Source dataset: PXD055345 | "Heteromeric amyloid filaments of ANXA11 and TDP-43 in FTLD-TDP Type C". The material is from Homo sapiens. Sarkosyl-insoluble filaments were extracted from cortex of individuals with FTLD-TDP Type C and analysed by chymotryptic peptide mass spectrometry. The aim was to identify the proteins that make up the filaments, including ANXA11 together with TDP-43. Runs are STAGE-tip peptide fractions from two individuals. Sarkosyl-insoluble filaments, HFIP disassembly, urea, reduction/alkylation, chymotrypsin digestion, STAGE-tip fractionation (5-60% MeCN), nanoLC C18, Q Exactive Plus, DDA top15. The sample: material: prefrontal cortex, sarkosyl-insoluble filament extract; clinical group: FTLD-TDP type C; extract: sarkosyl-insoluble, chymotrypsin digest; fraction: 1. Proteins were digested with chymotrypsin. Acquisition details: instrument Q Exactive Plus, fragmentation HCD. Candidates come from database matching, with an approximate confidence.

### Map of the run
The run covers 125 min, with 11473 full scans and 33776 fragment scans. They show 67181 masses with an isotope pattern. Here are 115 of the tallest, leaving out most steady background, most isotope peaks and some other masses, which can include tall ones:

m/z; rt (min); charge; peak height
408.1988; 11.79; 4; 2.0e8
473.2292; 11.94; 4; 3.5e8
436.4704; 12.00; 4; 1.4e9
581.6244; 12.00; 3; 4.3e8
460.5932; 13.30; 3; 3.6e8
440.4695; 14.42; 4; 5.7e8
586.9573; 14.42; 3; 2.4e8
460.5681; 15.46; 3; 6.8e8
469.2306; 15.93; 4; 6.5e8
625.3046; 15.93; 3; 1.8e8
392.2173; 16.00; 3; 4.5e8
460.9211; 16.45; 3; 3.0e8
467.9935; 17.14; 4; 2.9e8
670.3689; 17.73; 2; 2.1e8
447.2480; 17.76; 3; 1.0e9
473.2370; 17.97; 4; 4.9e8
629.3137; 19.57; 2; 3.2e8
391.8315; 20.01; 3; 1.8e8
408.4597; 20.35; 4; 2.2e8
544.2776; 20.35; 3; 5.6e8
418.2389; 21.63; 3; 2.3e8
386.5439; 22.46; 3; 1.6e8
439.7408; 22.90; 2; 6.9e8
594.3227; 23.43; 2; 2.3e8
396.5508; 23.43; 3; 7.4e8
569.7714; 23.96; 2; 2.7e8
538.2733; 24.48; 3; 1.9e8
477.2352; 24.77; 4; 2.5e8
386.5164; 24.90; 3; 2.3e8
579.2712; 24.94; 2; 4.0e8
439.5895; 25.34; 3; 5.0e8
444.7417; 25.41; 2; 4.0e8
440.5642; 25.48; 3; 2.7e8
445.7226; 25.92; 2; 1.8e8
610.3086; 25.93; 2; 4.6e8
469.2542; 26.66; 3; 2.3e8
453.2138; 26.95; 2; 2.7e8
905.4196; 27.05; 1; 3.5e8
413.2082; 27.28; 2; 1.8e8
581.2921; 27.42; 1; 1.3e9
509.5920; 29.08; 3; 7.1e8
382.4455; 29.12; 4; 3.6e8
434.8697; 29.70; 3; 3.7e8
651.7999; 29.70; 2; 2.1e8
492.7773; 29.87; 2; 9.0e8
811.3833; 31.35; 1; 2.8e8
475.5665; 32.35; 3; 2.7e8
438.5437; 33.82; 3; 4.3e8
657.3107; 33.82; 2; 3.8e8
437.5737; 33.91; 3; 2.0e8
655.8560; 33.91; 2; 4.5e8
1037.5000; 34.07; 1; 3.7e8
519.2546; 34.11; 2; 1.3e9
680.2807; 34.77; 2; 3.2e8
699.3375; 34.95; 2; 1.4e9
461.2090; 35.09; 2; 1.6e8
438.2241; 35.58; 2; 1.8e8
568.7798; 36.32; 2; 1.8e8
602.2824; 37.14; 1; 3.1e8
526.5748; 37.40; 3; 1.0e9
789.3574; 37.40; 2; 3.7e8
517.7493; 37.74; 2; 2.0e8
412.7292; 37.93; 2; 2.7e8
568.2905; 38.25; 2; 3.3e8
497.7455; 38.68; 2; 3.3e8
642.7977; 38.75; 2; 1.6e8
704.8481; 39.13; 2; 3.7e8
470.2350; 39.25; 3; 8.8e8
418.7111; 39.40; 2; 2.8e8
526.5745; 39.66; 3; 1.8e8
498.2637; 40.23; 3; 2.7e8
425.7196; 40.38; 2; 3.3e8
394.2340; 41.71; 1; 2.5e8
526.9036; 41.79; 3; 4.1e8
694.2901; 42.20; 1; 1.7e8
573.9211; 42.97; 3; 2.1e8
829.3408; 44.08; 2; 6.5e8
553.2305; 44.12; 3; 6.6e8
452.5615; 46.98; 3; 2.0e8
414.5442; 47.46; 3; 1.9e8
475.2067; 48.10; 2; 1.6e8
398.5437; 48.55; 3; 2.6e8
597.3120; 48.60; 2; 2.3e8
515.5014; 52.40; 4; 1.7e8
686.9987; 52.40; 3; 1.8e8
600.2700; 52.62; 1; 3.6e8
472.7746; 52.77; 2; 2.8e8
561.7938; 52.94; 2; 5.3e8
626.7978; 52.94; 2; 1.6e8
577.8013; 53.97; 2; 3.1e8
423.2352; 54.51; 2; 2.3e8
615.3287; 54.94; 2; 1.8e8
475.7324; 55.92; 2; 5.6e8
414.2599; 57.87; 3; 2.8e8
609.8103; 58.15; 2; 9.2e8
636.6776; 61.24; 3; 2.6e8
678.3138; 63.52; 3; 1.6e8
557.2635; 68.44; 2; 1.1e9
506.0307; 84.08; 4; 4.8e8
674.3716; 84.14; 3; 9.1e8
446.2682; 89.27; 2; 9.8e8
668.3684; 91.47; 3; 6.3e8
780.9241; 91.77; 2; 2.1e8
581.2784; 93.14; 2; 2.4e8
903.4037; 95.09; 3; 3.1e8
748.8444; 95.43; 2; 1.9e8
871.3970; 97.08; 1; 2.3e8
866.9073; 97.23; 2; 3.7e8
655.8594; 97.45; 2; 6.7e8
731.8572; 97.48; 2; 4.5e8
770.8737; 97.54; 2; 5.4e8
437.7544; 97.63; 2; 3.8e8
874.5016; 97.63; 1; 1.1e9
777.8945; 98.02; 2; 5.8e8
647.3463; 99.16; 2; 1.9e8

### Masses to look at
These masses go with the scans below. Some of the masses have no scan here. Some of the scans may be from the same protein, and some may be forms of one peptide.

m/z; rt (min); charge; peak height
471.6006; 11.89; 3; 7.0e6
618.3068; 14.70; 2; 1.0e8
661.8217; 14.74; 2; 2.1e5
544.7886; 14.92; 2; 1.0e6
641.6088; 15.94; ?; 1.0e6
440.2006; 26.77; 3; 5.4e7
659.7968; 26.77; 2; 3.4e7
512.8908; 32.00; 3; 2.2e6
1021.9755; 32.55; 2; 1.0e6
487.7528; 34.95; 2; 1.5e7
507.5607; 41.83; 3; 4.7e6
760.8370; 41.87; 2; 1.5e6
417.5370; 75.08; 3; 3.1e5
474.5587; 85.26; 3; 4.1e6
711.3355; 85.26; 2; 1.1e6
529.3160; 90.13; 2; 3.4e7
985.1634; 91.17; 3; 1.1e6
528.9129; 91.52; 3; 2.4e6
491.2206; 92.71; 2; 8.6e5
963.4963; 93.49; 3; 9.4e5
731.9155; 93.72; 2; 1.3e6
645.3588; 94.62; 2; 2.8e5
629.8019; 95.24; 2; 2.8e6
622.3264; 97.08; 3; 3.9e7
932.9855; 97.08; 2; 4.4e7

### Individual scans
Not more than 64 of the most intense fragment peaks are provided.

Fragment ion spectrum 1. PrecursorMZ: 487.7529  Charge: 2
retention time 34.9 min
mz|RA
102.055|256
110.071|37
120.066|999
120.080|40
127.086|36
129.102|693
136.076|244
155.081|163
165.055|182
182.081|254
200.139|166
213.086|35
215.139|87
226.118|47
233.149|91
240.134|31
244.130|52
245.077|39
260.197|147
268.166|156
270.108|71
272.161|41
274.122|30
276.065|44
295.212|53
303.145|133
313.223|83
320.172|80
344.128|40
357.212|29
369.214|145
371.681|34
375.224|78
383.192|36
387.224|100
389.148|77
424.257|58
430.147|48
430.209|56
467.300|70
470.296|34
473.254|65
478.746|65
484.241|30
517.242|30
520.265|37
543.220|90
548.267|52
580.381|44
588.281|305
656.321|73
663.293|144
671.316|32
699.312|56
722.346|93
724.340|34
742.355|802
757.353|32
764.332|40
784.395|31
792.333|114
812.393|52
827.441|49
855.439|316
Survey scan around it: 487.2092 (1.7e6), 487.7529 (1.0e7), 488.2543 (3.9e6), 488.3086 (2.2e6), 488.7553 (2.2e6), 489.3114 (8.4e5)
Labelled peaks: y1-H2O 102.06, y1 120.07, internal PG-CO 127.09, internal PG 155.08, b2 200.14, internal DP 213.09, y2-H2O 215.14, y2 233.15, internal PGL 268.17, internal DPG 270.11, y3-H2O 272.16, internal IC(+57.02) 274.12, internal C(+57.02)D 276.07, b3-H2O 295.21, b3 313.22, y4-H2O 369.21, b7++ 371.68, internal DPGL 383.19, y4 387.22, internal IC(+57.02)D 389.15, b4 473.25, parent-H2O++ 478.75, y5-H2O 484.24, internal KIC(+57.02)D 517.24, b5 588.28, b7-H2O 724.34, b7 742.36, y7-H2O 757.35, a8 827.44, b8 855.44
Suggested sequence: AKIC(+57.02)DPGLT
Estimated confidence: 0.99
Protein: Calcium/calmodulin-dependent protein kinase type II subunit beta (CAMK2B, Q13554)

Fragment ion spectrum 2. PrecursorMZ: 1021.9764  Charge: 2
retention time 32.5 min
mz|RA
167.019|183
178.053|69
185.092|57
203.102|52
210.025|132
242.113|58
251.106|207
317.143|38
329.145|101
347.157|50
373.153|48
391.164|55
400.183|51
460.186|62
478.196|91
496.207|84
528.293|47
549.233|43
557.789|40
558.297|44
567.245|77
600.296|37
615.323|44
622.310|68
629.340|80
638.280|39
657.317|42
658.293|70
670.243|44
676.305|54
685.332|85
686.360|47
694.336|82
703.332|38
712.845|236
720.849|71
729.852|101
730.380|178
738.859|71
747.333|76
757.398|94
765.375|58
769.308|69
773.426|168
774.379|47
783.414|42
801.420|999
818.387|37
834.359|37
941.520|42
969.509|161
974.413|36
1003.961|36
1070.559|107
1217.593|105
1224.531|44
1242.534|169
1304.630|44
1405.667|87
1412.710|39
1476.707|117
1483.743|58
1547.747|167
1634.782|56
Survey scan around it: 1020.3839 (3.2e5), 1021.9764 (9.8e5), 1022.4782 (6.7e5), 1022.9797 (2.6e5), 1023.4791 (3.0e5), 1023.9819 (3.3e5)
Labelled peaks: internal TT-H2O 185.09, internal TT 203.10, y2 251.11, internal ASGT 317.14, internal SGTT 347.16, y4-H2O 391.16, y5-H2O 478.20, y5 496.21, b5 528.29, y6-H2O 549.23, y6 567.25, b12-H2O++ 600.30, b6 629.34, y7 638.28, b14-H2O++ 694.34, b14++ 703.33, b15-H2O++ 729.85, b7 730.38, b15++ 738.86, b16-H2O++ 765.38, a8 773.43, b16++ 774.38, b8-H2O 783.41, b8 801.42, a10 941.52, b10 969.51, b11 1070.56, b12 1217.59, y13-H2O 1224.53, y13 1242.53, b13 1304.63, b14 1405.67, b15-CH4SO 1412.71, b15 1476.71, b16-CH4SO 1483.74, b16 1547.75, b17 1634.78
Suggested sequence: SVGRQTTAPATM(+15.99)STAASGTTM
Estimated confidence: 0.99
Protein: Calcium/calmodulin-dependent protein kinase type II subunit beta (CAMK2B, Q13554)

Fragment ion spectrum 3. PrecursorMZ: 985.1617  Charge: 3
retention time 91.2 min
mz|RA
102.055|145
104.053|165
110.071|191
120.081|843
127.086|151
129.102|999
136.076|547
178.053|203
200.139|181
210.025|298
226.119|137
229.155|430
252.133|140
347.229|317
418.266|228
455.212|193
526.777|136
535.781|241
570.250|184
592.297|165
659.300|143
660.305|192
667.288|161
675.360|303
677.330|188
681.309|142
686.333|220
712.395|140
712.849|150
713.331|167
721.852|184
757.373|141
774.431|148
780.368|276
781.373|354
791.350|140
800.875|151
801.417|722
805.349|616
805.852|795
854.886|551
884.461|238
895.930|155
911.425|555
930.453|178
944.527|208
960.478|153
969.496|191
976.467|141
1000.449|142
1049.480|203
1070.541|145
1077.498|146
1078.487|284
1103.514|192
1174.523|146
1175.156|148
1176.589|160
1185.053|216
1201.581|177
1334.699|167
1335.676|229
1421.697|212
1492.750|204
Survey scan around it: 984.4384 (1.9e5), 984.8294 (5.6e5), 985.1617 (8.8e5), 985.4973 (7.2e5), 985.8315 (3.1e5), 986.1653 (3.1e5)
Labelled peaks: immonium E 102.06, immonium M 104.05, b3-H2O 226.12, y3 347.23, y4 418.27, b11-H2O++ 526.78, b11++ 535.78, b12-H2O++ 592.30, y6 675.36, b14-H2O++ 686.33, b15-H2O++ 721.85, b16-H2O++ 757.37, y7 774.43, b17-H2O++ 800.88, b8 801.42, b20-H2O++ 930.45, y9 944.53, b10 969.50, b11 1070.54, y23-NH3++ 1103.51, b12 1201.58, y13 1334.70, y14 1421.70, y15 1492.75
Suggested sequence: SVGRQTTAPATMSTAASGTTMGLVEQAKSL via the M+1 peak
Estimated confidence: 0.90
Protein: Calcium/calmodulin-dependent protein kinase type II subunit beta (CAMK2B, Q13554)

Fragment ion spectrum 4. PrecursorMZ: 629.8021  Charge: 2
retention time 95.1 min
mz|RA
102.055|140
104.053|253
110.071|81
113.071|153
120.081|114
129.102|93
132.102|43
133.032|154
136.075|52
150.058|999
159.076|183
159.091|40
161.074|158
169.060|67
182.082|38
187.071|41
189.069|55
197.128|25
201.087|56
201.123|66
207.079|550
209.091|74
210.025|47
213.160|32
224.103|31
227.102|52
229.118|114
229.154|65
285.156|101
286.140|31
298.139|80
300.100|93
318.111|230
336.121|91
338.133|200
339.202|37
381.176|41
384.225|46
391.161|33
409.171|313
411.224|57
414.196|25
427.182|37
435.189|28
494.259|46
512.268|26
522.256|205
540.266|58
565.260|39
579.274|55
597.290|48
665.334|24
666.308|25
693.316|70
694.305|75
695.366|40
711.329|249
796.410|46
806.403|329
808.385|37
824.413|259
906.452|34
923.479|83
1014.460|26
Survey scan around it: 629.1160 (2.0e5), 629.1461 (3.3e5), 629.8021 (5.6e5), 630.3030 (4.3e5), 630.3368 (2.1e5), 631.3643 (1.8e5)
Labelled peaks: a1 102.06, immonium M 104.05, y1 150.06, internal EG-CO 159.08, internal EG-H2O 169.06, internal EG 187.07, y2-H2O 189.07, internal EA 201.09, internal VE-CO 201.12, y2 207.08, b2-H2O 209.09, internal LV 213.16, b2 227.10, internal VE 229.12, internal LGN 285.16, internal VEG 286.14, internal PEA 298.14, y3-H2O 318.11, y3 336.12, b3-H2O 338.13, internal GNLV 384.23, b4-H2O 409.17, internal PEAL 411.22, b4 427.18, y4 435.19, a5 512.27, b5-H2O 522.26, b5 540.27, b6-H2O 579.27, b6 597.29, b7-H2O 693.32, b7-NH3 694.31, b7 711.33, b8-H2O 806.40, b8 824.41, b9-NH3 906.45, b9 923.48
Suggested sequence: EPEALGNLVEGM
Estimated confidence: 0.99
Protein: Calcium/calmodulin-dependent protein kinase type II subunit beta (CAMK2B, Q13554) (or a close relative)

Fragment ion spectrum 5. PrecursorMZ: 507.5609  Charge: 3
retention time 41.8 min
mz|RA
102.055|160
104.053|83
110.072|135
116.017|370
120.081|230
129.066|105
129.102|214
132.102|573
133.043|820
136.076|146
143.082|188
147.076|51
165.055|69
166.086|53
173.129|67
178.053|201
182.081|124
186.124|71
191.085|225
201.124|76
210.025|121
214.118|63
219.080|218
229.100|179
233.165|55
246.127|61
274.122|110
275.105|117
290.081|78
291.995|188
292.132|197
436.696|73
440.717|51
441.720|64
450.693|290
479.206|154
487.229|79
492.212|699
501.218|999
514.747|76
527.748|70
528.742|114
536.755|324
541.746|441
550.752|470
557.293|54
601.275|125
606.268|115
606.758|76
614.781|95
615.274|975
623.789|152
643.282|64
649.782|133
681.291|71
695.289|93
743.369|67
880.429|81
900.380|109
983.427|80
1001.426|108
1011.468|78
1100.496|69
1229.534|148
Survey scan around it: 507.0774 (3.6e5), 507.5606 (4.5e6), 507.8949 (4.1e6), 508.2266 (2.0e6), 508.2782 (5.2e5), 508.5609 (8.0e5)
Labelled peaks: immonium E 102.06, immonium M 104.05, immonium H 110.07, y1 132.10, immonium C(cam) 133.04, internal TV-CO 173.13, a2 191.09, internal TV 201.12, b2 219.08, y2-H2O 274.12, internal EC(+57.02) 290.08, y2 292.13, b7++ 450.69, b8-H2O++ 492.21, b8++ 501.22, b9-H2O++ 541.75, b9++ 550.75, b10-H2O++ 606.27, b10-NH3++ 606.76, b10++ 615.27, b5 643.28, b11++ 695.29, b7 900.38, b8-H2O 983.43, b8 1001.43, b9 1100.50, b10 1229.53
Suggested sequence: SMMHRQETVEC(+57.02)L
Estimated confidence: 0.99
Protein: Calcium/calmodulin-dependent protein kinase type II subunit beta (CAMK2B, Q13554) (or a close relative)

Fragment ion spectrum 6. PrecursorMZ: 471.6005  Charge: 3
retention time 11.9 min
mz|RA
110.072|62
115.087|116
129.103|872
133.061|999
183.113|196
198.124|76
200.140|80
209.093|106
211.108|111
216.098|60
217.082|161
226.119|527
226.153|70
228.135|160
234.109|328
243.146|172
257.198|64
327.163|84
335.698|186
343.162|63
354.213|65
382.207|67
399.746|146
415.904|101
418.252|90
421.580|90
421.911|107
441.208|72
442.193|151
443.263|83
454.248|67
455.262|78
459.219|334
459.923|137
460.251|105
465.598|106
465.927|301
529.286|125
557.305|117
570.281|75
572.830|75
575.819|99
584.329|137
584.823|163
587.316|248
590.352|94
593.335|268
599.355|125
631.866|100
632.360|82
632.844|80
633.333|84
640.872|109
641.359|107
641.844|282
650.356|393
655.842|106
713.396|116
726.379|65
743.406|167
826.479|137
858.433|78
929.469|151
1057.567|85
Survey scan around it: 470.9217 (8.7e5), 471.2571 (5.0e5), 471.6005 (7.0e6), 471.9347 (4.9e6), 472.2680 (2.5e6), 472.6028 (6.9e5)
Labelled peaks: y1 133.06, internal PQ-CO 198.12, a2 200.14, b2-NH3 211.11, y2-H2O 216.10, y2-NH3 217.08, internal PQ 226.12, b2 228.14, y2 234.11, internal NK 243.15, internal KK 257.20, b6++ 335.70, internal ADGV 343.16, internal KPQ 354.21, y4-H2O 441.21, y4-NH3 442.19, internal KKAD 443.26, internal KPQT 455.26, y4 459.22, parent-H2O+++ 465.60, parent-NH3+++ 465.93, y10++ 529.29, y11-H2O++ 584.33, y11-NH3++ 584.82, y5 587.32, b11++ 590.35, y11++ 593.34, b12-H2O++ 631.87, b12-NH3++ 632.36, b12++ 640.87, y12-NH3++ 641.84, y12++ 650.36, y7-NH3 726.38, y7 743.41, b8 826.48, y8 858.43, y9 929.47, y10 1057.57
Suggested sequence: LNKKADGVKPQTN
Estimated confidence: 0.99
Protein: Calcium/calmodulin-dependent protein kinase type II subunit beta (CAMK2B, Q13554)

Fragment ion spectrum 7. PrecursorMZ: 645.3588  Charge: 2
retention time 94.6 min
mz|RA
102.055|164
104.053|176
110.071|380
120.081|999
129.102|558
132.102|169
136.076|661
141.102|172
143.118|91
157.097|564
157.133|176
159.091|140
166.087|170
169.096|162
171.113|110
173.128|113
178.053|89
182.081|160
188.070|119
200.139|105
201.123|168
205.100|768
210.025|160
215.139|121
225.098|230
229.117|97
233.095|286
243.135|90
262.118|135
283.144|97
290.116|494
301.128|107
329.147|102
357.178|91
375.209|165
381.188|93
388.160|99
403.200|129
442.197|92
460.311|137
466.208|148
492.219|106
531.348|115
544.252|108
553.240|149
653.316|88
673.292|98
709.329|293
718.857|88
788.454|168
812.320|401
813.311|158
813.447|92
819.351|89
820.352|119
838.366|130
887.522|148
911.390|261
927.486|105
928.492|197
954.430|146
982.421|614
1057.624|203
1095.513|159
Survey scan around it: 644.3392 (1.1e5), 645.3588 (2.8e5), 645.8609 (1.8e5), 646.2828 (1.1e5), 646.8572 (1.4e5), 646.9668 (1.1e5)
Labelled peaks: immonium E 102.06, immonium M 104.05, y1 132.10, a2 205.10, b2 233.10, a3 262.12, b3 290.12, internal EQA 329.15, internal VEQ 357.18, a4 375.21, b4 403.20, y4 460.31, y5 531.35, y7 788.45, y8 887.52, y10 1057.62
Suggested sequence: TMGLVEQAKSLL
Estimated confidence: 0.99
Protein: Calcium/calmodulin-dependent protein kinase type II subunit beta (CAMK2B, Q13554)

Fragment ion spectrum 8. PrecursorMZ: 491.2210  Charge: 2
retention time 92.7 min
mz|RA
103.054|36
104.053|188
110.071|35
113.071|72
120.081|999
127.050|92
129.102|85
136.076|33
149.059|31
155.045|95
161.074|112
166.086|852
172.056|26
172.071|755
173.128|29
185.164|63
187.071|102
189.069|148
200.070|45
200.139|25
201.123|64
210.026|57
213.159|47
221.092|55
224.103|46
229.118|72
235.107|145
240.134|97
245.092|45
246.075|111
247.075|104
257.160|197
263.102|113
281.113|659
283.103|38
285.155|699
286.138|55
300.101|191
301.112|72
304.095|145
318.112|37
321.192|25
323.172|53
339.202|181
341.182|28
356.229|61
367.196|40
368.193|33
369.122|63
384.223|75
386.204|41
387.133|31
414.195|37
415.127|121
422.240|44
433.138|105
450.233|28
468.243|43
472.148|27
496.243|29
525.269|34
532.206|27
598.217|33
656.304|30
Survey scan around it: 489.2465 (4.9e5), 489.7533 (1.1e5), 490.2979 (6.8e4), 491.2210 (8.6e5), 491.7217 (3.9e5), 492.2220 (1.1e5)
Labelled peaks: immonium M 104.05, immonium F 120.08, b2-NH3 155.05, internal GM-CO 161.07, y1 166.09, b2 172.07, internal LV-CO 185.16, internal EG 187.07, internal GM 189.07, internal VE-CO 201.12, internal LV 213.16, internal VE 229.12, internal MD 247.08, a3 257.16, y2-H2O 263.10, y2 281.11, b3 285.16, internal VEG 286.14, internal EGM-H2O 300.10, internal GMD 304.10, internal EGM 318.11, a4 356.23, b4-NH3 367.20, b4 384.22, internal EGMD 433.14, b5-NH3 496.24, y5 598.22
Suggested sequence: GNLVEGMDF
Estimated confidence: 0.99
Protein: Calcium/calmodulin-dependent protein kinase type II subunit beta (CAMK2B, Q13554) (or a close relative)

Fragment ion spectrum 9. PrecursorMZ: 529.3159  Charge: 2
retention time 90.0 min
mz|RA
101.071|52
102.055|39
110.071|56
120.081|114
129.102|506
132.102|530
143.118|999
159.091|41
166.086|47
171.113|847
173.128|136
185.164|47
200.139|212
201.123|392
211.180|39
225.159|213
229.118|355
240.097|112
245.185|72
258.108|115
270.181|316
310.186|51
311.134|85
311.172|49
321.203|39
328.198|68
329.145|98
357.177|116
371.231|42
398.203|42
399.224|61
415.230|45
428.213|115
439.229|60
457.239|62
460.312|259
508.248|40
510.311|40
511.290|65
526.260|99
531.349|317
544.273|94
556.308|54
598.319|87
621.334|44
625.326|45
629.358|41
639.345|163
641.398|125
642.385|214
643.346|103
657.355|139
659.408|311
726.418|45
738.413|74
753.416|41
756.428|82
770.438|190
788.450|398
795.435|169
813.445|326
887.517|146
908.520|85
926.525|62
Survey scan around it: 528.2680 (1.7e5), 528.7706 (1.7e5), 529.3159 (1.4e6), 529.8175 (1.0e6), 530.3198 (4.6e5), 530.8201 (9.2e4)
Compared with scan 7, this peptide measures about 232.09 Da lighter. Shared peaks include that scan's y1, y4, y5, y7 and y8. Shifted by that mass: that scan's b4 to 171.11 (b2 here).
Labelled peaks: immonium Q 101.07, immonium E 102.06, y1 132.10, a2 143.12, b2 171.11, internal SL-CO 173.13, internal AK 200.14, internal SL 201.12, internal VE 229.12, internal EQ-H2O 240.10, y2 245.19, internal EQ 258.11, b3 270.18, internal EQA-H2O 311.13, y6-H2O++ 321.20, internal QAK 328.20, internal EQA 329.15, internal VEQ 357.18, a4 371.23, b4 399.22, internal QAKS 415.23, internal VEQA 428.21, internal EQAK 457.24, y4 460.31, y5 531.35, b6 598.32, y6-H2O 641.40, y6-NH3 642.39, y6 659.41, b7 726.42, y7-H2O 770.44, y7 788.45, b8-H2O 795.44, b8 813.45, y8 887.52, b9-H2O 908.52, b9 926.53
Suggested sequence: GLVEQAKSLL
Estimated confidence: 0.99
Protein: Calcium/calmodulin-dependent protein kinase type II subunit beta (CAMK2B, Q13554)

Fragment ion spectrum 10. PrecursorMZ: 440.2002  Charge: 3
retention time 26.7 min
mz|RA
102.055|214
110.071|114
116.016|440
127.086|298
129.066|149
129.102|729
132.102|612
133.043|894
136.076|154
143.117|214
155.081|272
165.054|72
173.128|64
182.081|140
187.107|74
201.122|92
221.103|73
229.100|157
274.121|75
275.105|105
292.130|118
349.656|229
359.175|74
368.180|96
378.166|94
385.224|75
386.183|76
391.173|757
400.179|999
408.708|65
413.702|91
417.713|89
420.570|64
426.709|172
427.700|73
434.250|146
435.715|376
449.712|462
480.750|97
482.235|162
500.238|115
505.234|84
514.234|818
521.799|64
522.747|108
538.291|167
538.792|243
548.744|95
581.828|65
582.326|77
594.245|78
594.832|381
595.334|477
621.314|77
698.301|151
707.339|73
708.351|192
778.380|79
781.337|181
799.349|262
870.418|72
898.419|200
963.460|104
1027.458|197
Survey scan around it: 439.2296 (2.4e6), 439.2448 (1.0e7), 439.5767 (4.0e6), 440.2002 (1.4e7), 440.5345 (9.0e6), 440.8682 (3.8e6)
Relative to scan 5, this peptide measures about 202.08 Da lighter. Shared peaks include that scan's y1 and y2. Shifted by that mass, divided by the ion's charge: that scan's b7 to 698.30 (b5 here), b7++ to 349.66 (b5++ here), b8 to 799.35 (b6 here), b8++ to 400.18 (b6++ here), b9 to 898.42 (b7 here).
Labelled peaks: immonium E 102.06, immonium H 110.07, y1 132.10, immonium C(cam) 133.04, b3++ 221.10, y2-H2O 274.12, y2 292.13, b5++ 349.66, b6-H2O++ 391.17, b6++ 400.18, b7++ 449.71, b8-H2O++ 505.23, b8++ 514.23, b9++ 594.25, b5 698.30, b6-H2O 781.34, b6 799.35, a7 870.42, b7 898.42, b8-CH4SO 963.46, b8 1027.46
Suggested sequence: M(+15.99)HRQETVEC(+57.02)L
Estimated confidence: 0.95
Protein: Calcium/calmodulin-dependent protein kinase type II subunit beta (CAMK2B, Q13554) (or a close relative)

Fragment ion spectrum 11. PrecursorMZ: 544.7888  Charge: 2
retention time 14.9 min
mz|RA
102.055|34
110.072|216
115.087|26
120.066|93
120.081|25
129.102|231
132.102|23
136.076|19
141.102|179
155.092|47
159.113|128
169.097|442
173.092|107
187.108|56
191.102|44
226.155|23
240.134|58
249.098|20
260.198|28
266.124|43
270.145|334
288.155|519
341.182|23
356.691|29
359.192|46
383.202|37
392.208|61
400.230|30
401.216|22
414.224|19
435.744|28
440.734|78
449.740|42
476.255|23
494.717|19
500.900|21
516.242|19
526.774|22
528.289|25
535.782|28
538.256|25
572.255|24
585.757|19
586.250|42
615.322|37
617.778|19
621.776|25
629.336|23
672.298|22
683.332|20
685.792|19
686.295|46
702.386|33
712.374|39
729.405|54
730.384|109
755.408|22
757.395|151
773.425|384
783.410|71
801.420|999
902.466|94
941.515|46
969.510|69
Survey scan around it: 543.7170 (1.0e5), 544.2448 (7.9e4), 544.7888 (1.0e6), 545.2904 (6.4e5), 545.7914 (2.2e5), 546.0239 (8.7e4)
Relative to scan 2, the neutral mass is about 954.38 Da lighter. Shared peaks include that scan's b5, b6, b7, b8 and b10. Shifted by that mass: scan 2's y13 to 288.16 (y3 here).
Labelled peaks: y1-H2O 102.06, y1 120.07, a2 159.11, b2-H2O 169.10, y2-H2O 173.09, b2 187.11, y2 191.10, internal APA 240.13, y3-H2O 270.15, y3 288.16, y4-H2O 341.18, b7-H2O++ 356.69, y4 359.19, b4-NH3 383.20, b8-H2O++ 392.21, b4 400.23, b8++ 401.22, y8-H2O++ 414.22, b9-H2O++ 440.73, b9++ 449.74, b10-H2O++ 476.26, b5 528.29, parent-H2O++ 535.78, b6 629.34, a7 702.39, b7-H2O 712.37, b7 730.38, a8 773.43, b8-H2O 783.41, b8 801.42, y9 902.47, a10 941.52, b10 969.51
Suggested sequence: SVGRQTTAPAT
Estimated confidence: 0.99
Protein: Calcium/calmodulin-dependent protein kinase type II subunit beta (CAMK2B, Q13554)

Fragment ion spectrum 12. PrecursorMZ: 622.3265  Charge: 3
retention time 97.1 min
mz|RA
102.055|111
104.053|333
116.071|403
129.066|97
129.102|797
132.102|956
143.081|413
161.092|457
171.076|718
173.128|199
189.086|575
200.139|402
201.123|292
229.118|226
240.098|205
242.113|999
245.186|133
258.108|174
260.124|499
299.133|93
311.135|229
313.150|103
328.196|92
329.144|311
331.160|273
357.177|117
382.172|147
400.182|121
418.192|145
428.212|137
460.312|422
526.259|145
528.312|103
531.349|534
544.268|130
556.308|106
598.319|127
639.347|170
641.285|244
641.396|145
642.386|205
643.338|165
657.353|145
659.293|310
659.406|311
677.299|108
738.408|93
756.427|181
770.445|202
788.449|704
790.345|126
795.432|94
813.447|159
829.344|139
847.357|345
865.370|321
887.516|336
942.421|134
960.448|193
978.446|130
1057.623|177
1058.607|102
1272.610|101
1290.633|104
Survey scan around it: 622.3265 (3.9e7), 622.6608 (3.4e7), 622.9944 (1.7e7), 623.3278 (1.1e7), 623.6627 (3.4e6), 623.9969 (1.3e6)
Against scan 7, the neutral mass is about 575.25 Da heavier. Recurring here: that scan's y1, y4, y5, y7, y8 and y10. Moved by the same mass: that scan's b3 to 865.37 (b10 here), b4 to 978.45 (b11 here).
Labelled peaks: immonium E 102.06, immonium M 104.05, y1 132.10, internal AA 143.08, a2 161.09, b2-H2O 171.08, internal SL-CO 173.13, b2 189.09, internal AK 200.14, internal SL 201.12, internal VE 229.12, internal EQ-H2O 240.10, b3-H2O 242.11, y2 245.19, internal EQ 258.11, b3 260.12, internal EQA-H2O 311.14, b4-H2O 313.15, internal QAK 328.20, internal EQA 329.14, b4 331.16, internal VEQ 357.18, b5-H2O 400.18, b5 418.19, internal VEQA 428.21, y4 460.31, y5 531.35, y6-H2O 641.40, y6-NH3 642.39, b8-H2O 659.29, y6 659.41, y7-H2O 770.45, y7 788.45, b9-H2O 790.35, b10-H2O 847.36, b10 865.37, y8 887.52, b11-H2O 960.45, b11 978.45, y10 1057.62
Suggested sequence: STAASGTTMGLVEQAKSLL
Estimated confidence: 0.99
Protein: Calcium/calmodulin-dependent protein kinase type II subunit beta (CAMK2B, Q13554)

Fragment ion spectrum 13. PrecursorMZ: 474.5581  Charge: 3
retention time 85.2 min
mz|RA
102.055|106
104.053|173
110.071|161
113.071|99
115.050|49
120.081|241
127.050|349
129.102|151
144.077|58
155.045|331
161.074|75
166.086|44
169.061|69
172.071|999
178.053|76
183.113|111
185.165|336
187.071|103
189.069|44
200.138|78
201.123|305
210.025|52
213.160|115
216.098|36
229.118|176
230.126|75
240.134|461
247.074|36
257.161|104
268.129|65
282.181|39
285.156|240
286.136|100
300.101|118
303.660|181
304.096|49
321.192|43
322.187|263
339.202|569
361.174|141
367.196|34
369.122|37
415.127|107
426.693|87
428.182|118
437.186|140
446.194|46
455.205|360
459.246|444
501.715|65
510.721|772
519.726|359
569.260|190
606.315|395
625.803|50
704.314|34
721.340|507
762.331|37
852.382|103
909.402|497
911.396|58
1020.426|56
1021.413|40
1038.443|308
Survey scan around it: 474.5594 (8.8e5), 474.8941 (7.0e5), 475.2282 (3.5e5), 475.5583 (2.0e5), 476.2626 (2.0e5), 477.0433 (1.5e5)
Relative to scan 8, this peptide measures about 440.23 Da heavier. The peaks in common include that scan's b2, b3 and y1. Shifted by that mass: scan 8's y2 to 721.34 (y5 here), y5 to 1038.44 (y8 here).
Labelled peaks: immonium E 102.06, immonium M 104.05, immonium H 110.07, immonium F 120.08, a2 144.08, b2-NH3 155.05, internal GM-CO 161.07, y1 166.09, internal EG-H2O 169.06, b2 172.07, internal LV-CO 185.17, internal EG 187.07, internal GM 189.07, internal VE-CO 201.12, internal LV 213.16, internal VE 229.12, y3++ 230.13, internal MD 247.07, a3 257.16, b3-NH3 268.13, b3 285.16, y4++ 303.66, internal GMD 304.10, y2 322.19, y5++ 361.17, b4-NH3 367.20, y6++ 426.69, y7++ 455.21, y3 459.25, y8-H2O++ 510.72, y8++ 519.73, y9++ 569.26, y4 606.32, y10++ 625.80, y5-NH3 704.31, y5 721.34, y6 852.38, y7 909.40, y8-H2O 1020.43, y8-NH3 1021.41, y8 1038.44
Suggested sequence: GNLVEGMDFHRF
Estimated confidence: 0.99
Protein: Calcium/calmodulin-dependent protein kinase type II subunit beta (CAMK2B, Q13554) (or a close relative)

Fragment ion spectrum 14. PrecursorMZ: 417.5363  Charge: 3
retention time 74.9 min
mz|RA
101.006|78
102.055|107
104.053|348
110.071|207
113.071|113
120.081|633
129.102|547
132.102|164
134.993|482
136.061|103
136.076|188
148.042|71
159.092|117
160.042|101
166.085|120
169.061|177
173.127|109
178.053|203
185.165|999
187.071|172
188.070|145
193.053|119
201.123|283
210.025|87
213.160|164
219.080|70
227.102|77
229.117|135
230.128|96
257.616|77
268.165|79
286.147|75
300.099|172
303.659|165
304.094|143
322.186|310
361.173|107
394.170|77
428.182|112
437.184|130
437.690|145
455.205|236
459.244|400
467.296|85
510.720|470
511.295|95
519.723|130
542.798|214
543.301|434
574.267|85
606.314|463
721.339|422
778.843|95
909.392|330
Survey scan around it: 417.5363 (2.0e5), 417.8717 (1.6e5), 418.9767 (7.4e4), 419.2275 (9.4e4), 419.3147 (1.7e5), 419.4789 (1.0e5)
Relative to scan 13, this peptide measures about 171.07 Da lighter. Shared peaks include that scan's y3++, y4, y4++, y5, y5++, y7, y7++ and y8++.
Labelled peaks: immonium E 102.06, immonium M 104.05, immonium H 110.07, immonium F 120.08, y1 166.09, internal EG-H2O 169.06, a2 185.17, internal EG 187.07, internal VE-CO 201.12, b2 213.16, internal VE 229.12, y3++ 230.13, y4++ 303.66, internal GMD 304.09, y2 322.19, y5++ 361.17, y7++ 455.21, y3 459.24, y8-H2O++ 510.72, y8++ 519.72, y4 606.31, y5 721.34, y7 909.39
Suggested sequence: LVEGMDFHRF
Estimated confidence: 0.99
Protein: Calcium/calmodulin-dependent protein kinase type II subunit beta (CAMK2B, Q13554) (or a close relative)

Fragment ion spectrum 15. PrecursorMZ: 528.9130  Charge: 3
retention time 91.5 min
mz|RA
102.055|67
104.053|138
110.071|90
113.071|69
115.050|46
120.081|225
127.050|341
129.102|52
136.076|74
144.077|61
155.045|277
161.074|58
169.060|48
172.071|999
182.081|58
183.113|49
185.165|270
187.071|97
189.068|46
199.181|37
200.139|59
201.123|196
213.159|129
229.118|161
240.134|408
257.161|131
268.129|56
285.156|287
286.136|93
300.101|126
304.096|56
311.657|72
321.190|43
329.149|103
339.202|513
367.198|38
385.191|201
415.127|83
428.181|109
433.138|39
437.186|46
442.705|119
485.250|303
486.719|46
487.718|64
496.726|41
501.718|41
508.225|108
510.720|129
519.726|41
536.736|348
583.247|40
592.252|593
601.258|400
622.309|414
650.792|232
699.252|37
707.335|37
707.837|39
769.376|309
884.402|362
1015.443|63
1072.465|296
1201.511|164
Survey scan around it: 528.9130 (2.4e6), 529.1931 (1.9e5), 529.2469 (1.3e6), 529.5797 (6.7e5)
Relative to scan 13, the neutral mass is about 163.06 Da heavier. Shared peaks include that scan's b2 and b3. Shifted by that mass, divided by the ion's charge: that scan's y1 to 329.15 (y2 here), y2 to 485.25 (y3 here), y3 to 622.31 (y4 here), y3++ to 311.66 (y4++ here), y4 to 769.38 (y5 here).
Labelled peaks: immonium E 102.06, immonium M 104.05, immonium H 110.07, immonium F 120.08, immonium Y 136.08, a2 144.08, b2-NH3 155.05, internal GM-CO 161.07, internal EG-H2O 169.06, b2 172.07, y1 182.08, internal LV-CO 185.17, internal EG 187.07, internal GM 189.07, internal VE-CO 201.12, internal LV 213.16, internal VE 229.12, a3 257.16, b3-NH3 268.13, b3 285.16, internal GMD 304.10, y4++ 311.66, y2 329.15, b4-NH3 367.20, y5++ 385.19, internal EGMD 433.14, y6++ 442.71, y3 485.25, y7++ 508.23, y8++ 536.74, y9-H2O++ 592.25, y9++ 601.26, y4 622.31, y10++ 650.79, y11++ 707.34, y11++ isotope 707.84, y5 769.38, y6 884.40, y7 1015.44, y8 1072.47, y9 1201.51
Suggested sequence: GNLVEGMDFHRFY
Estimated confidence: 0.99
Protein: Calcium/calmodulin-dependent protein kinase type II subunit beta (CAMK2B, Q13554) (or a close relative)

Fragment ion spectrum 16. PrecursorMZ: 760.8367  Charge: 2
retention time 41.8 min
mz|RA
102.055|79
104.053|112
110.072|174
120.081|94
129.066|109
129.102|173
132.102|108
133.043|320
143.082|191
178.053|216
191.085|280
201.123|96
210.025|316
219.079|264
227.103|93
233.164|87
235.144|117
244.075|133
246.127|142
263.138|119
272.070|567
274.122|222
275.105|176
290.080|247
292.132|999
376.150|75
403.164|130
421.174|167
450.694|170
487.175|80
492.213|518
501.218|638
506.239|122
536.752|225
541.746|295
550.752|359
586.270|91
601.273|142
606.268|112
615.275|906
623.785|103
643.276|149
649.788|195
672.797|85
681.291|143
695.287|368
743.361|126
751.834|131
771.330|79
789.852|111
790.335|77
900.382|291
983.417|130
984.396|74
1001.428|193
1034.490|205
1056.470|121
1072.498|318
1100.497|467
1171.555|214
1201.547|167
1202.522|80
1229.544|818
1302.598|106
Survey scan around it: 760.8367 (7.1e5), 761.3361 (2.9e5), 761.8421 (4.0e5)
The same neutral mass as scan 5, at another charge and at about the same time. Recurring here: scan 5's b8++, b9, b9++, b10, b10++, b11++, y1 and y2.
Labelled peaks: immonium E 102.06, immonium M 104.05, immonium H 110.07, y1 132.10, immonium C(cam) 133.04, a2 191.09, internal TV 201.12, b2 219.08, internal EC(+57.02)-H2O 272.07, y2-H2O 274.12, internal EC(+57.02) 290.08, y2 292.13, y3-H2O 403.16, y3 421.17, b7++ 450.69, b4 487.18, b8-H2O++ 492.21, b8++ 501.22, b9-H2O++ 541.75, b9++ 550.75, b10-H2O++ 606.27, b10++ 615.28, b5 643.28, b11++ 695.29, parent-H2O++ 751.83, b6 771.33, b7 900.38, b8-H2O 983.42, b8-NH3 984.40, b8 1001.43, y8 1034.49, a9 1072.50, b9 1100.50, y9 1171.56, a10 1201.55, b10 1229.54, y10 1302.60
Suggested sequence: SMMHRQETVEC(+57.02)L
Estimated confidence: 0.99
Protein: Calcium/calmodulin-dependent protein kinase type II subunit beta (CAMK2B, Q13554) (or a close relative)

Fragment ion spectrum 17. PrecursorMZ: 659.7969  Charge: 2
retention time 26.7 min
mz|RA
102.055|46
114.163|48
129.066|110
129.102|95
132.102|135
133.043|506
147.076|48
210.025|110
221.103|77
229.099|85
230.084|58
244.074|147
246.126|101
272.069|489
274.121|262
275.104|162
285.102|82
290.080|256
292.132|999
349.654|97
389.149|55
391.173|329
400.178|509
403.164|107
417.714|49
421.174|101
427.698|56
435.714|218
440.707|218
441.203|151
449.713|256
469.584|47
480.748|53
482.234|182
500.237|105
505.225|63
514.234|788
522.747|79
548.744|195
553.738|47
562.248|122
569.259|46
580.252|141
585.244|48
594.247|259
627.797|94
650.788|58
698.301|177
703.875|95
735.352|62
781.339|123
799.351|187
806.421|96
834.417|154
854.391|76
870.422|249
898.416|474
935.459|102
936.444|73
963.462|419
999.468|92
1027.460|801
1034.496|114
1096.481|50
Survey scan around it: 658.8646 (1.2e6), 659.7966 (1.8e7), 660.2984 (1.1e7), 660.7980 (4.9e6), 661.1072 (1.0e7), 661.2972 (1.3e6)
Same neutral mass as scan 10, in a different charge state and at about the same time. Shared peaks include that scan's b6++, b7, b7++, b8, b8++, b9++, y1 and y2.
Labelled peaks: immonium E 102.06, y1 132.10, immonium C(cam) 133.04, b2-CH4SO 221.10, internal EC(+57.02)-H2O 272.07, y2-H2O 274.12, b2 285.10, internal EC(+57.02) 290.08, y2 292.13, b5++ 349.65, internal VEC(+57.02) 389.15, b6-H2O++ 391.17, b6++ 400.18, y3-H2O 403.16, y3 421.17, b7-H2O++ 440.71, b3 441.20, b7++ 449.71, b8-H2O++ 505.23, b8++ 514.23, b4 569.26, b9-H2O++ 585.24, b9++ 594.25, parent-CH4SO++ 627.80, parent-H2O++ 650.79, b5 698.30, b6-CH4SO 735.35, b6-H2O 781.34, b6 799.35, b7-CH4SO 834.42, a7 870.42, b7 898.42, b8-CH4SO 963.46, a8 999.47, b8 1027.46, y8 1034.50
Suggested sequence: M(+15.99)HRQETVEC(+57.02)L
Estimated confidence: 0.98
Protein: Calcium/calmodulin-dependent protein kinase type II subunit beta (CAMK2B, Q13554) (or a close relative)

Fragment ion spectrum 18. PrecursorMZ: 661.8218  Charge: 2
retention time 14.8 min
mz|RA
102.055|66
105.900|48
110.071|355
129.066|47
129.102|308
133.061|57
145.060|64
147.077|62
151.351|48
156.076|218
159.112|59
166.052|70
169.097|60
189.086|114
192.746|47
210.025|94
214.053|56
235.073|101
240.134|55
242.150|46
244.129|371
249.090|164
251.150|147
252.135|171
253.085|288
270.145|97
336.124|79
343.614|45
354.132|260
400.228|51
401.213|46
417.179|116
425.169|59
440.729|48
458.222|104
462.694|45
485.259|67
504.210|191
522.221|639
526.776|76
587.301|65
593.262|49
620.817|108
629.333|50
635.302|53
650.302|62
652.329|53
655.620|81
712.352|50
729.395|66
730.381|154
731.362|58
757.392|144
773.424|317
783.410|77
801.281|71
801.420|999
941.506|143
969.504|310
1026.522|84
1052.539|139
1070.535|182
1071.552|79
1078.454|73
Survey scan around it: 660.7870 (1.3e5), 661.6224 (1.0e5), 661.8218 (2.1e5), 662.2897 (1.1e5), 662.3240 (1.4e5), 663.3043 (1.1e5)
Against scan 2, this peptide measures about 720.31 Da lighter. The peaks in common include scan 2's b6, b7, b8 and b10. Shifted by that mass: scan 2's y13 to 522.22 (y5 here).
Labelled peaks: a2 159.11, b2-H2O 169.10, y2-CH4SO 189.09, y2-H2O 235.07, internal APA 240.13, b3 244.13, internal TM(+15.99) 249.09, internal TAP-H2O 252.14, y2 253.09, internal TAP 270.15, y3-H2O 336.12, y3 354.13, b4 400.23, b8++ 401.21, internal PATM(+15.99) 417.18, y4 425.17, b9-H2O++ 440.73, y5-CH4SO 458.22, b10++ 485.26, y5-H2O 504.21, y5 522.22, b11-H2O++ 526.78, y6 593.26, b6 629.33, b7 730.38, a8 773.42, b8-H2O 783.41, b8 801.42, b10 969.50, b11-H2O 1052.54
Suggested sequence: SVGRQTTAPATM(+15.99)S
Estimated confidence: 0.99
Protein: Calcium/calmodulin-dependent protein kinase type II subunit beta (CAMK2B, Q13554)

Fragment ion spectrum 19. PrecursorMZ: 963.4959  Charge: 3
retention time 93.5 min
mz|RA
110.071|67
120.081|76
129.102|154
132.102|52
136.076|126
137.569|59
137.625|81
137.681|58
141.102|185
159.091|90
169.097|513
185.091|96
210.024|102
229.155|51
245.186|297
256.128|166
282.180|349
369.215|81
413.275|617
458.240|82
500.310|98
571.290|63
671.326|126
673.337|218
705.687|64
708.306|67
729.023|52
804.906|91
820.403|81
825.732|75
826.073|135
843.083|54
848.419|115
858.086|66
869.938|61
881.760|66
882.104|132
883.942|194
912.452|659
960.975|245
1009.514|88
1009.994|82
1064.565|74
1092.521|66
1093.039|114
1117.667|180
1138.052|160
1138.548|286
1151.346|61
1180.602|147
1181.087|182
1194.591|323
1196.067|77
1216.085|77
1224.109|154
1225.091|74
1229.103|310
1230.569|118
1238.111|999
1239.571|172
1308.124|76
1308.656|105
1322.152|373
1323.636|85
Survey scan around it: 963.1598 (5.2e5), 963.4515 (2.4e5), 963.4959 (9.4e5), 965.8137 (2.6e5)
Labelled peaks: y1 132.10, internal PA-CO 141.10, internal PA 169.10, internal SP 185.09, y2 245.19, internal GTP 256.13, internal PAL 282.18, internal PLSA 369.22, y4 413.28, b9++ 458.24, y5 500.31, b11++ 571.29, b13++ 671.33, b16++ 804.91, b17++ 848.42, b18++ 883.94, b19++ 912.45, b20++ 960.98, b21++ 1009.51, y10 1064.57, b23++ 1138.05, b23++ isotope 1138.55, b24++ 1194.59, b25-H2O++ 1229.10, b25++ 1238.11, b27++ 1322.15, b13-H2O 1323.64
Suggested sequence: NSVRRGSGTPEAEGPLSAGPPPC(+57.02)LSPALL via the M+1 peak
Estimated confidence: 0.99
Protein: Calcium/calmodulin-dependent protein kinase type II subunit beta (CAMK2B, Q13554)

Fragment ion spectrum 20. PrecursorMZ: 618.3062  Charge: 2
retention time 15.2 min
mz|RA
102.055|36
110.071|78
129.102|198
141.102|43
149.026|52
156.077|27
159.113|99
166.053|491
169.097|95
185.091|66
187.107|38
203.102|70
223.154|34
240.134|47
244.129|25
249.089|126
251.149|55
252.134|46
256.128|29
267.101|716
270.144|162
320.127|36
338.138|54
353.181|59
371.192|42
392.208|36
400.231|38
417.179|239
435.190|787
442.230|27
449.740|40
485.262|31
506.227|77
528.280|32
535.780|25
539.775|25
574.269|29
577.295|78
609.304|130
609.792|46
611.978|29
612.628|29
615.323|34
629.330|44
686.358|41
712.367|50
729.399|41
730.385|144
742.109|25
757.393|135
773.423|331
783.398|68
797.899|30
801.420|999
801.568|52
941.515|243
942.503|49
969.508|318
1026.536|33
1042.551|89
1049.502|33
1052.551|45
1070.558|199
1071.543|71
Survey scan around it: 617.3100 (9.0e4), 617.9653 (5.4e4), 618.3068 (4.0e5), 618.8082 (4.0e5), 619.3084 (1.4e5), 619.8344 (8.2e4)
Compared with scan 18, this peptide measures about 87.03 Da lighter. Shared peaks include scan 18's b3, b4, b6, b7, b8, b10 and b10++. Shifted by that mass: scan 18's y2 to 166.05 (y1 here), y3 to 267.10 (y2 here), y4 to 338.14 (y3 here), y5 to 435.19 (y4 here), y6 to 506.23 (y5 here).
Labelled peaks: y1-CH4SO 102.06, a2 159.11, y1 166.05, b2-H2O 169.10, b2 187.11, y2-CH4SO 203.10, internal APA 240.13, b3 244.13, y2-H2O 249.09, internal TAP-H2O 252.13, y2 267.10, internal TAP 270.14, y3-H2O 320.13, y3 338.14, y4-CH4SO 371.19, b8-H2O++ 392.21, b4 400.23, y4-H2O 417.18, y4 435.19, y5-CH4SO 442.23, b9++ 449.74, b10++ 485.26, y5 506.23, b11++ 535.78, parent-H2O++ 609.30, parent-NH3++ 609.79, b6 629.33, b7-H2O 712.37, b7 730.39, a8 773.42, b8 801.42, a10 941.52, b10 969.51, y10 1049.50, b11-H2O 1052.55, b11 1070.56
Suggested sequence: SVGRQTTAPATM(+15.99)
Estimated confidence: 0.99
Protein: Calcium/calmodulin-dependent protein kinase type II subunit beta (CAMK2B, Q13554)

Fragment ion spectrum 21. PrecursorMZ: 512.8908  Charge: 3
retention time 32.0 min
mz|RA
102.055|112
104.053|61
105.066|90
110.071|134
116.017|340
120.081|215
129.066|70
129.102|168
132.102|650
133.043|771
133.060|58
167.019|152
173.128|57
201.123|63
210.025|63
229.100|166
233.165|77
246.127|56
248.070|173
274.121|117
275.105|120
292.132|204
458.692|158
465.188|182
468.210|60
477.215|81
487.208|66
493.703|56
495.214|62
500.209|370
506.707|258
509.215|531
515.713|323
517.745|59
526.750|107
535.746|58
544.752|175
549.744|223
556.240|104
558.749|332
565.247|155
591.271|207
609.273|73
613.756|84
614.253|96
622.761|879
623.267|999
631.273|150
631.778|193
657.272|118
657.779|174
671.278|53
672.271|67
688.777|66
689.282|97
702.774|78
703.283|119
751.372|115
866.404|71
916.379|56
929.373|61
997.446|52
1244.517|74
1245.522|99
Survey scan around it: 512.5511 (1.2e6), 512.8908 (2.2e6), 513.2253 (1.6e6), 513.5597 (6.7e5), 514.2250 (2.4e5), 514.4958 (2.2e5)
Relative to scan 5, the neutral mass is about 15.99 Da heavier. Shared peaks include scan 5's y1 and y2. Moved by the same mass, divided by the ion's charge: scan 5's b7 to 916.38, b7++ to 458.69, b8++ to 509.22, b9++ to 558.75, b10 to 1245.52.
Labelled peaks: immonium E 102.06, immonium M 104.05, immonium H 110.07, y1 132.10, immonium C(cam) 133.04, y2-H2O 274.12, y2 292.13, b7++ 458.69, b8-H2O++ 500.21, b8++ 509.22, y8++ 517.75, b9-H2O++ 549.74, b9++ 558.75, b10++ 623.27, b11++ 703.28, b7 916.38, b10 1245.52
Suggested sequence: SMM(+15.99)HRQETVEC(+57.02)L
Estimated confidence: 0.70
Competing matches: SM(+15.99)MHRQETVEC(+57.02)L, probability 0.25
Protein: Calcium/calmodulin-dependent protein kinase type II subunit beta (CAMK2B, Q13554) (or a close relative)

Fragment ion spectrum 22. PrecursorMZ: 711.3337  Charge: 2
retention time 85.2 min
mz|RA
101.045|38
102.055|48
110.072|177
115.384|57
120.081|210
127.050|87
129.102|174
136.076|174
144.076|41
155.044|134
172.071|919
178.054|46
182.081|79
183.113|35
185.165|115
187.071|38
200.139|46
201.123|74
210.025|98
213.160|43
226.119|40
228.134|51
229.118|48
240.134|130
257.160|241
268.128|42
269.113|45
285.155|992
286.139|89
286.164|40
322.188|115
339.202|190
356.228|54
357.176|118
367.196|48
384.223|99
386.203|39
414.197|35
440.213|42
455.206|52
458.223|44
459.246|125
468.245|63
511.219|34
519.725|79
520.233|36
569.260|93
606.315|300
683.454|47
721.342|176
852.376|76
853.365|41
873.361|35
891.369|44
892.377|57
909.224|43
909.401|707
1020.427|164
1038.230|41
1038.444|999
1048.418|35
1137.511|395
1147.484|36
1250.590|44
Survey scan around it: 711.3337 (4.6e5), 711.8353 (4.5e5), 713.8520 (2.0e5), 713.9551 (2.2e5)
Same neutral mass as scan 13, at another charge and at about the same time. Shared peaks include that scan's y4, y5, y6, y7, y7++, y8, y8++ and y9++.
Labelled peaks: immonium E 102.06, immonium H 110.07, immonium F 120.08, a2 144.08, b2-NH3 155.04, b2 172.07, internal LV-CO 185.17, internal EG 187.07, internal NL-CO 200.14, internal VE-CO 201.12, internal LV 213.16, internal NL 228.13, internal VE 229.12, a3 257.16, b3-NH3 268.13, b3 285.16, internal VEG 286.14, y2 322.19, a4 356.23, b4-NH3 367.20, b4 384.22, y7++ 455.21, y3 459.25, y8-NH3++ 511.22, y8++ 519.73, y9++ 569.26, y4 606.32, y5 721.34, y6 852.38, y7-NH3 892.38, y7 909.40, y8-H2O 1020.43, y8 1038.44, y9 1137.51, y10 1250.59
Suggested sequence: GNLVEGMDFHRF
Estimated confidence: 0.99
Protein: Calcium/calmodulin-dependent protein kinase type II subunit beta (CAMK2B, Q13554) (or a close relative)

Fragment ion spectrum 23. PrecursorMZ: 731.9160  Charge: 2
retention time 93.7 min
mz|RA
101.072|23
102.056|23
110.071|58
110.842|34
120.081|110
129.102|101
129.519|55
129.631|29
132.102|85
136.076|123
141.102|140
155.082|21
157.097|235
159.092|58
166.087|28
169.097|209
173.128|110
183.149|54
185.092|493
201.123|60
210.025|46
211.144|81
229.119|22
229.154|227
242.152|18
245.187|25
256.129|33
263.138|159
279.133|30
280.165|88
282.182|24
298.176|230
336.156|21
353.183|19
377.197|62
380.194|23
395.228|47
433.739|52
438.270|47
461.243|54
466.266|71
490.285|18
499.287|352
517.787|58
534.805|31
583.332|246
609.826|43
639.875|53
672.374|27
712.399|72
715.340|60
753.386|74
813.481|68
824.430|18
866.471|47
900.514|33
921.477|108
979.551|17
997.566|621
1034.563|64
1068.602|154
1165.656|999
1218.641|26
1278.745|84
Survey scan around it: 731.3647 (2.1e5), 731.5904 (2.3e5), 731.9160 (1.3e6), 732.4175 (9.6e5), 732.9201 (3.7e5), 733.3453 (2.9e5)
Labelled peaks: y1 132.10, internal PA-CO 141.10, a2 157.10, internal PA 169.10, internal IS-CO 173.13, internal PL-CO 183.15, b2 185.09, internal IS 201.12, internal PL 211.14, internal DI 229.12, y2 245.19, internal APS 256.13, b3-H2O 280.17, internal LPA 282.18, b3 298.18, internal PAPS 353.18, b4 395.23, a5 438.27, b5 466.27, y9-H2O++ 490.29, y9++ 499.29, y10++ 534.81, y11++ 583.33, b12++ 609.83, y12++ 639.88, y7 813.48, y8 900.51, y9-H2O 979.55, y9 997.57, y10 1068.60, y11 1165.66, b12 1218.64, y12 1278.75
Suggested sequence: SPLPAPSPRISDIL
Estimated confidence: 0.99
Protein: Calcium/calmodulin-dependent protein kinase type II subunit beta (CAMK2B, Q13554)

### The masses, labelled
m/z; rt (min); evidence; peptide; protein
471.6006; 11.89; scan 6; LNKKADGVKPQTN; CAMK2B
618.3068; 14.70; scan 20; SVGRQTTAPATM(+15.99); CAMK2B
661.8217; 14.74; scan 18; SVGRQTTAPATM(+15.99)S; CAMK2B
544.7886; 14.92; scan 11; SVGRQTTAPAT; CAMK2B
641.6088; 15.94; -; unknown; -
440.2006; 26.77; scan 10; M(+15.99)HRQETVEC(+57.02)L; CAMK2B (or a close relative)
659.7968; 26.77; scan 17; M(+15.99)HRQETVEC(+57.02)L; CAMK2B (or a close relative)
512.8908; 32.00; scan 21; SMM(+15.99)HRQETVEC(+57.02)L (site uncertain); CAMK2B (or a close relative)
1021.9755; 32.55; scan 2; SVGRQTTAPATM(+15.99)STAASGTTM; CAMK2B
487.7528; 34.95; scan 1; AKIC(+57.02)DPGLT; CAMK2B
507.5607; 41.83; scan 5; SMMHRQETVEC(+57.02)L; CAMK2B (or a close relative)
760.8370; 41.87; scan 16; SMMHRQETVEC(+57.02)L; CAMK2B (or a close relative)
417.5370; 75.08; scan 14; LVEGMDFHRF; CAMK2B (or a close relative)
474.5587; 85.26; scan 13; GNLVEGMDFHRF; CAMK2B (or a close relative)
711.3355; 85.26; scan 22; GNLVEGMDFHRF; CAMK2B (or a close relative)
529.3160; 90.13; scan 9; GLVEQAKSLL; CAMK2B
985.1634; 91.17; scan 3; SVGRQTTAPATMSTAASGTTMGLVEQAKSL via the M+1 peak; CAMK2B
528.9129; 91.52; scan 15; GNLVEGMDFHRFY; CAMK2B (or a close relative)
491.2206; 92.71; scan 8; GNLVEGMDF; CAMK2B (or a close relative)
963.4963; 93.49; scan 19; NSVRRGSGTPEAEGPLSAGPPPC(+57.02)LSPALL via the M+1 peak; CAMK2B
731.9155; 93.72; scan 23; SPLPAPSPRISDIL; CAMK2B
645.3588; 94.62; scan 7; TMGLVEQAKSLL; CAMK2B
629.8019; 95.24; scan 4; EPEALGNLVEGM; CAMK2B (or a close relative)
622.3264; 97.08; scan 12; STAASGTTMGLVEQAKSLL; CAMK2B
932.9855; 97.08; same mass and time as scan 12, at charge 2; STAASGTTMGLVEQAKSLL; CAMK2B

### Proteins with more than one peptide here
- Scans 1, 2, 3, 4, 5, 6, 7, 8, 9, 10, 11, 12, 13, 14, 15, 16, 17, 18, 19, 20, 21, 22 and 23: 19 peptides of Calcium/calmodulin-dependent protein kinase type II subunit beta (CAMK2B, Q13554). These scans cover residues 280-291, 315-357, 441-483, 558-566 and 569-586 of its 666 residues. 7 of the peptides could also come from a close relative.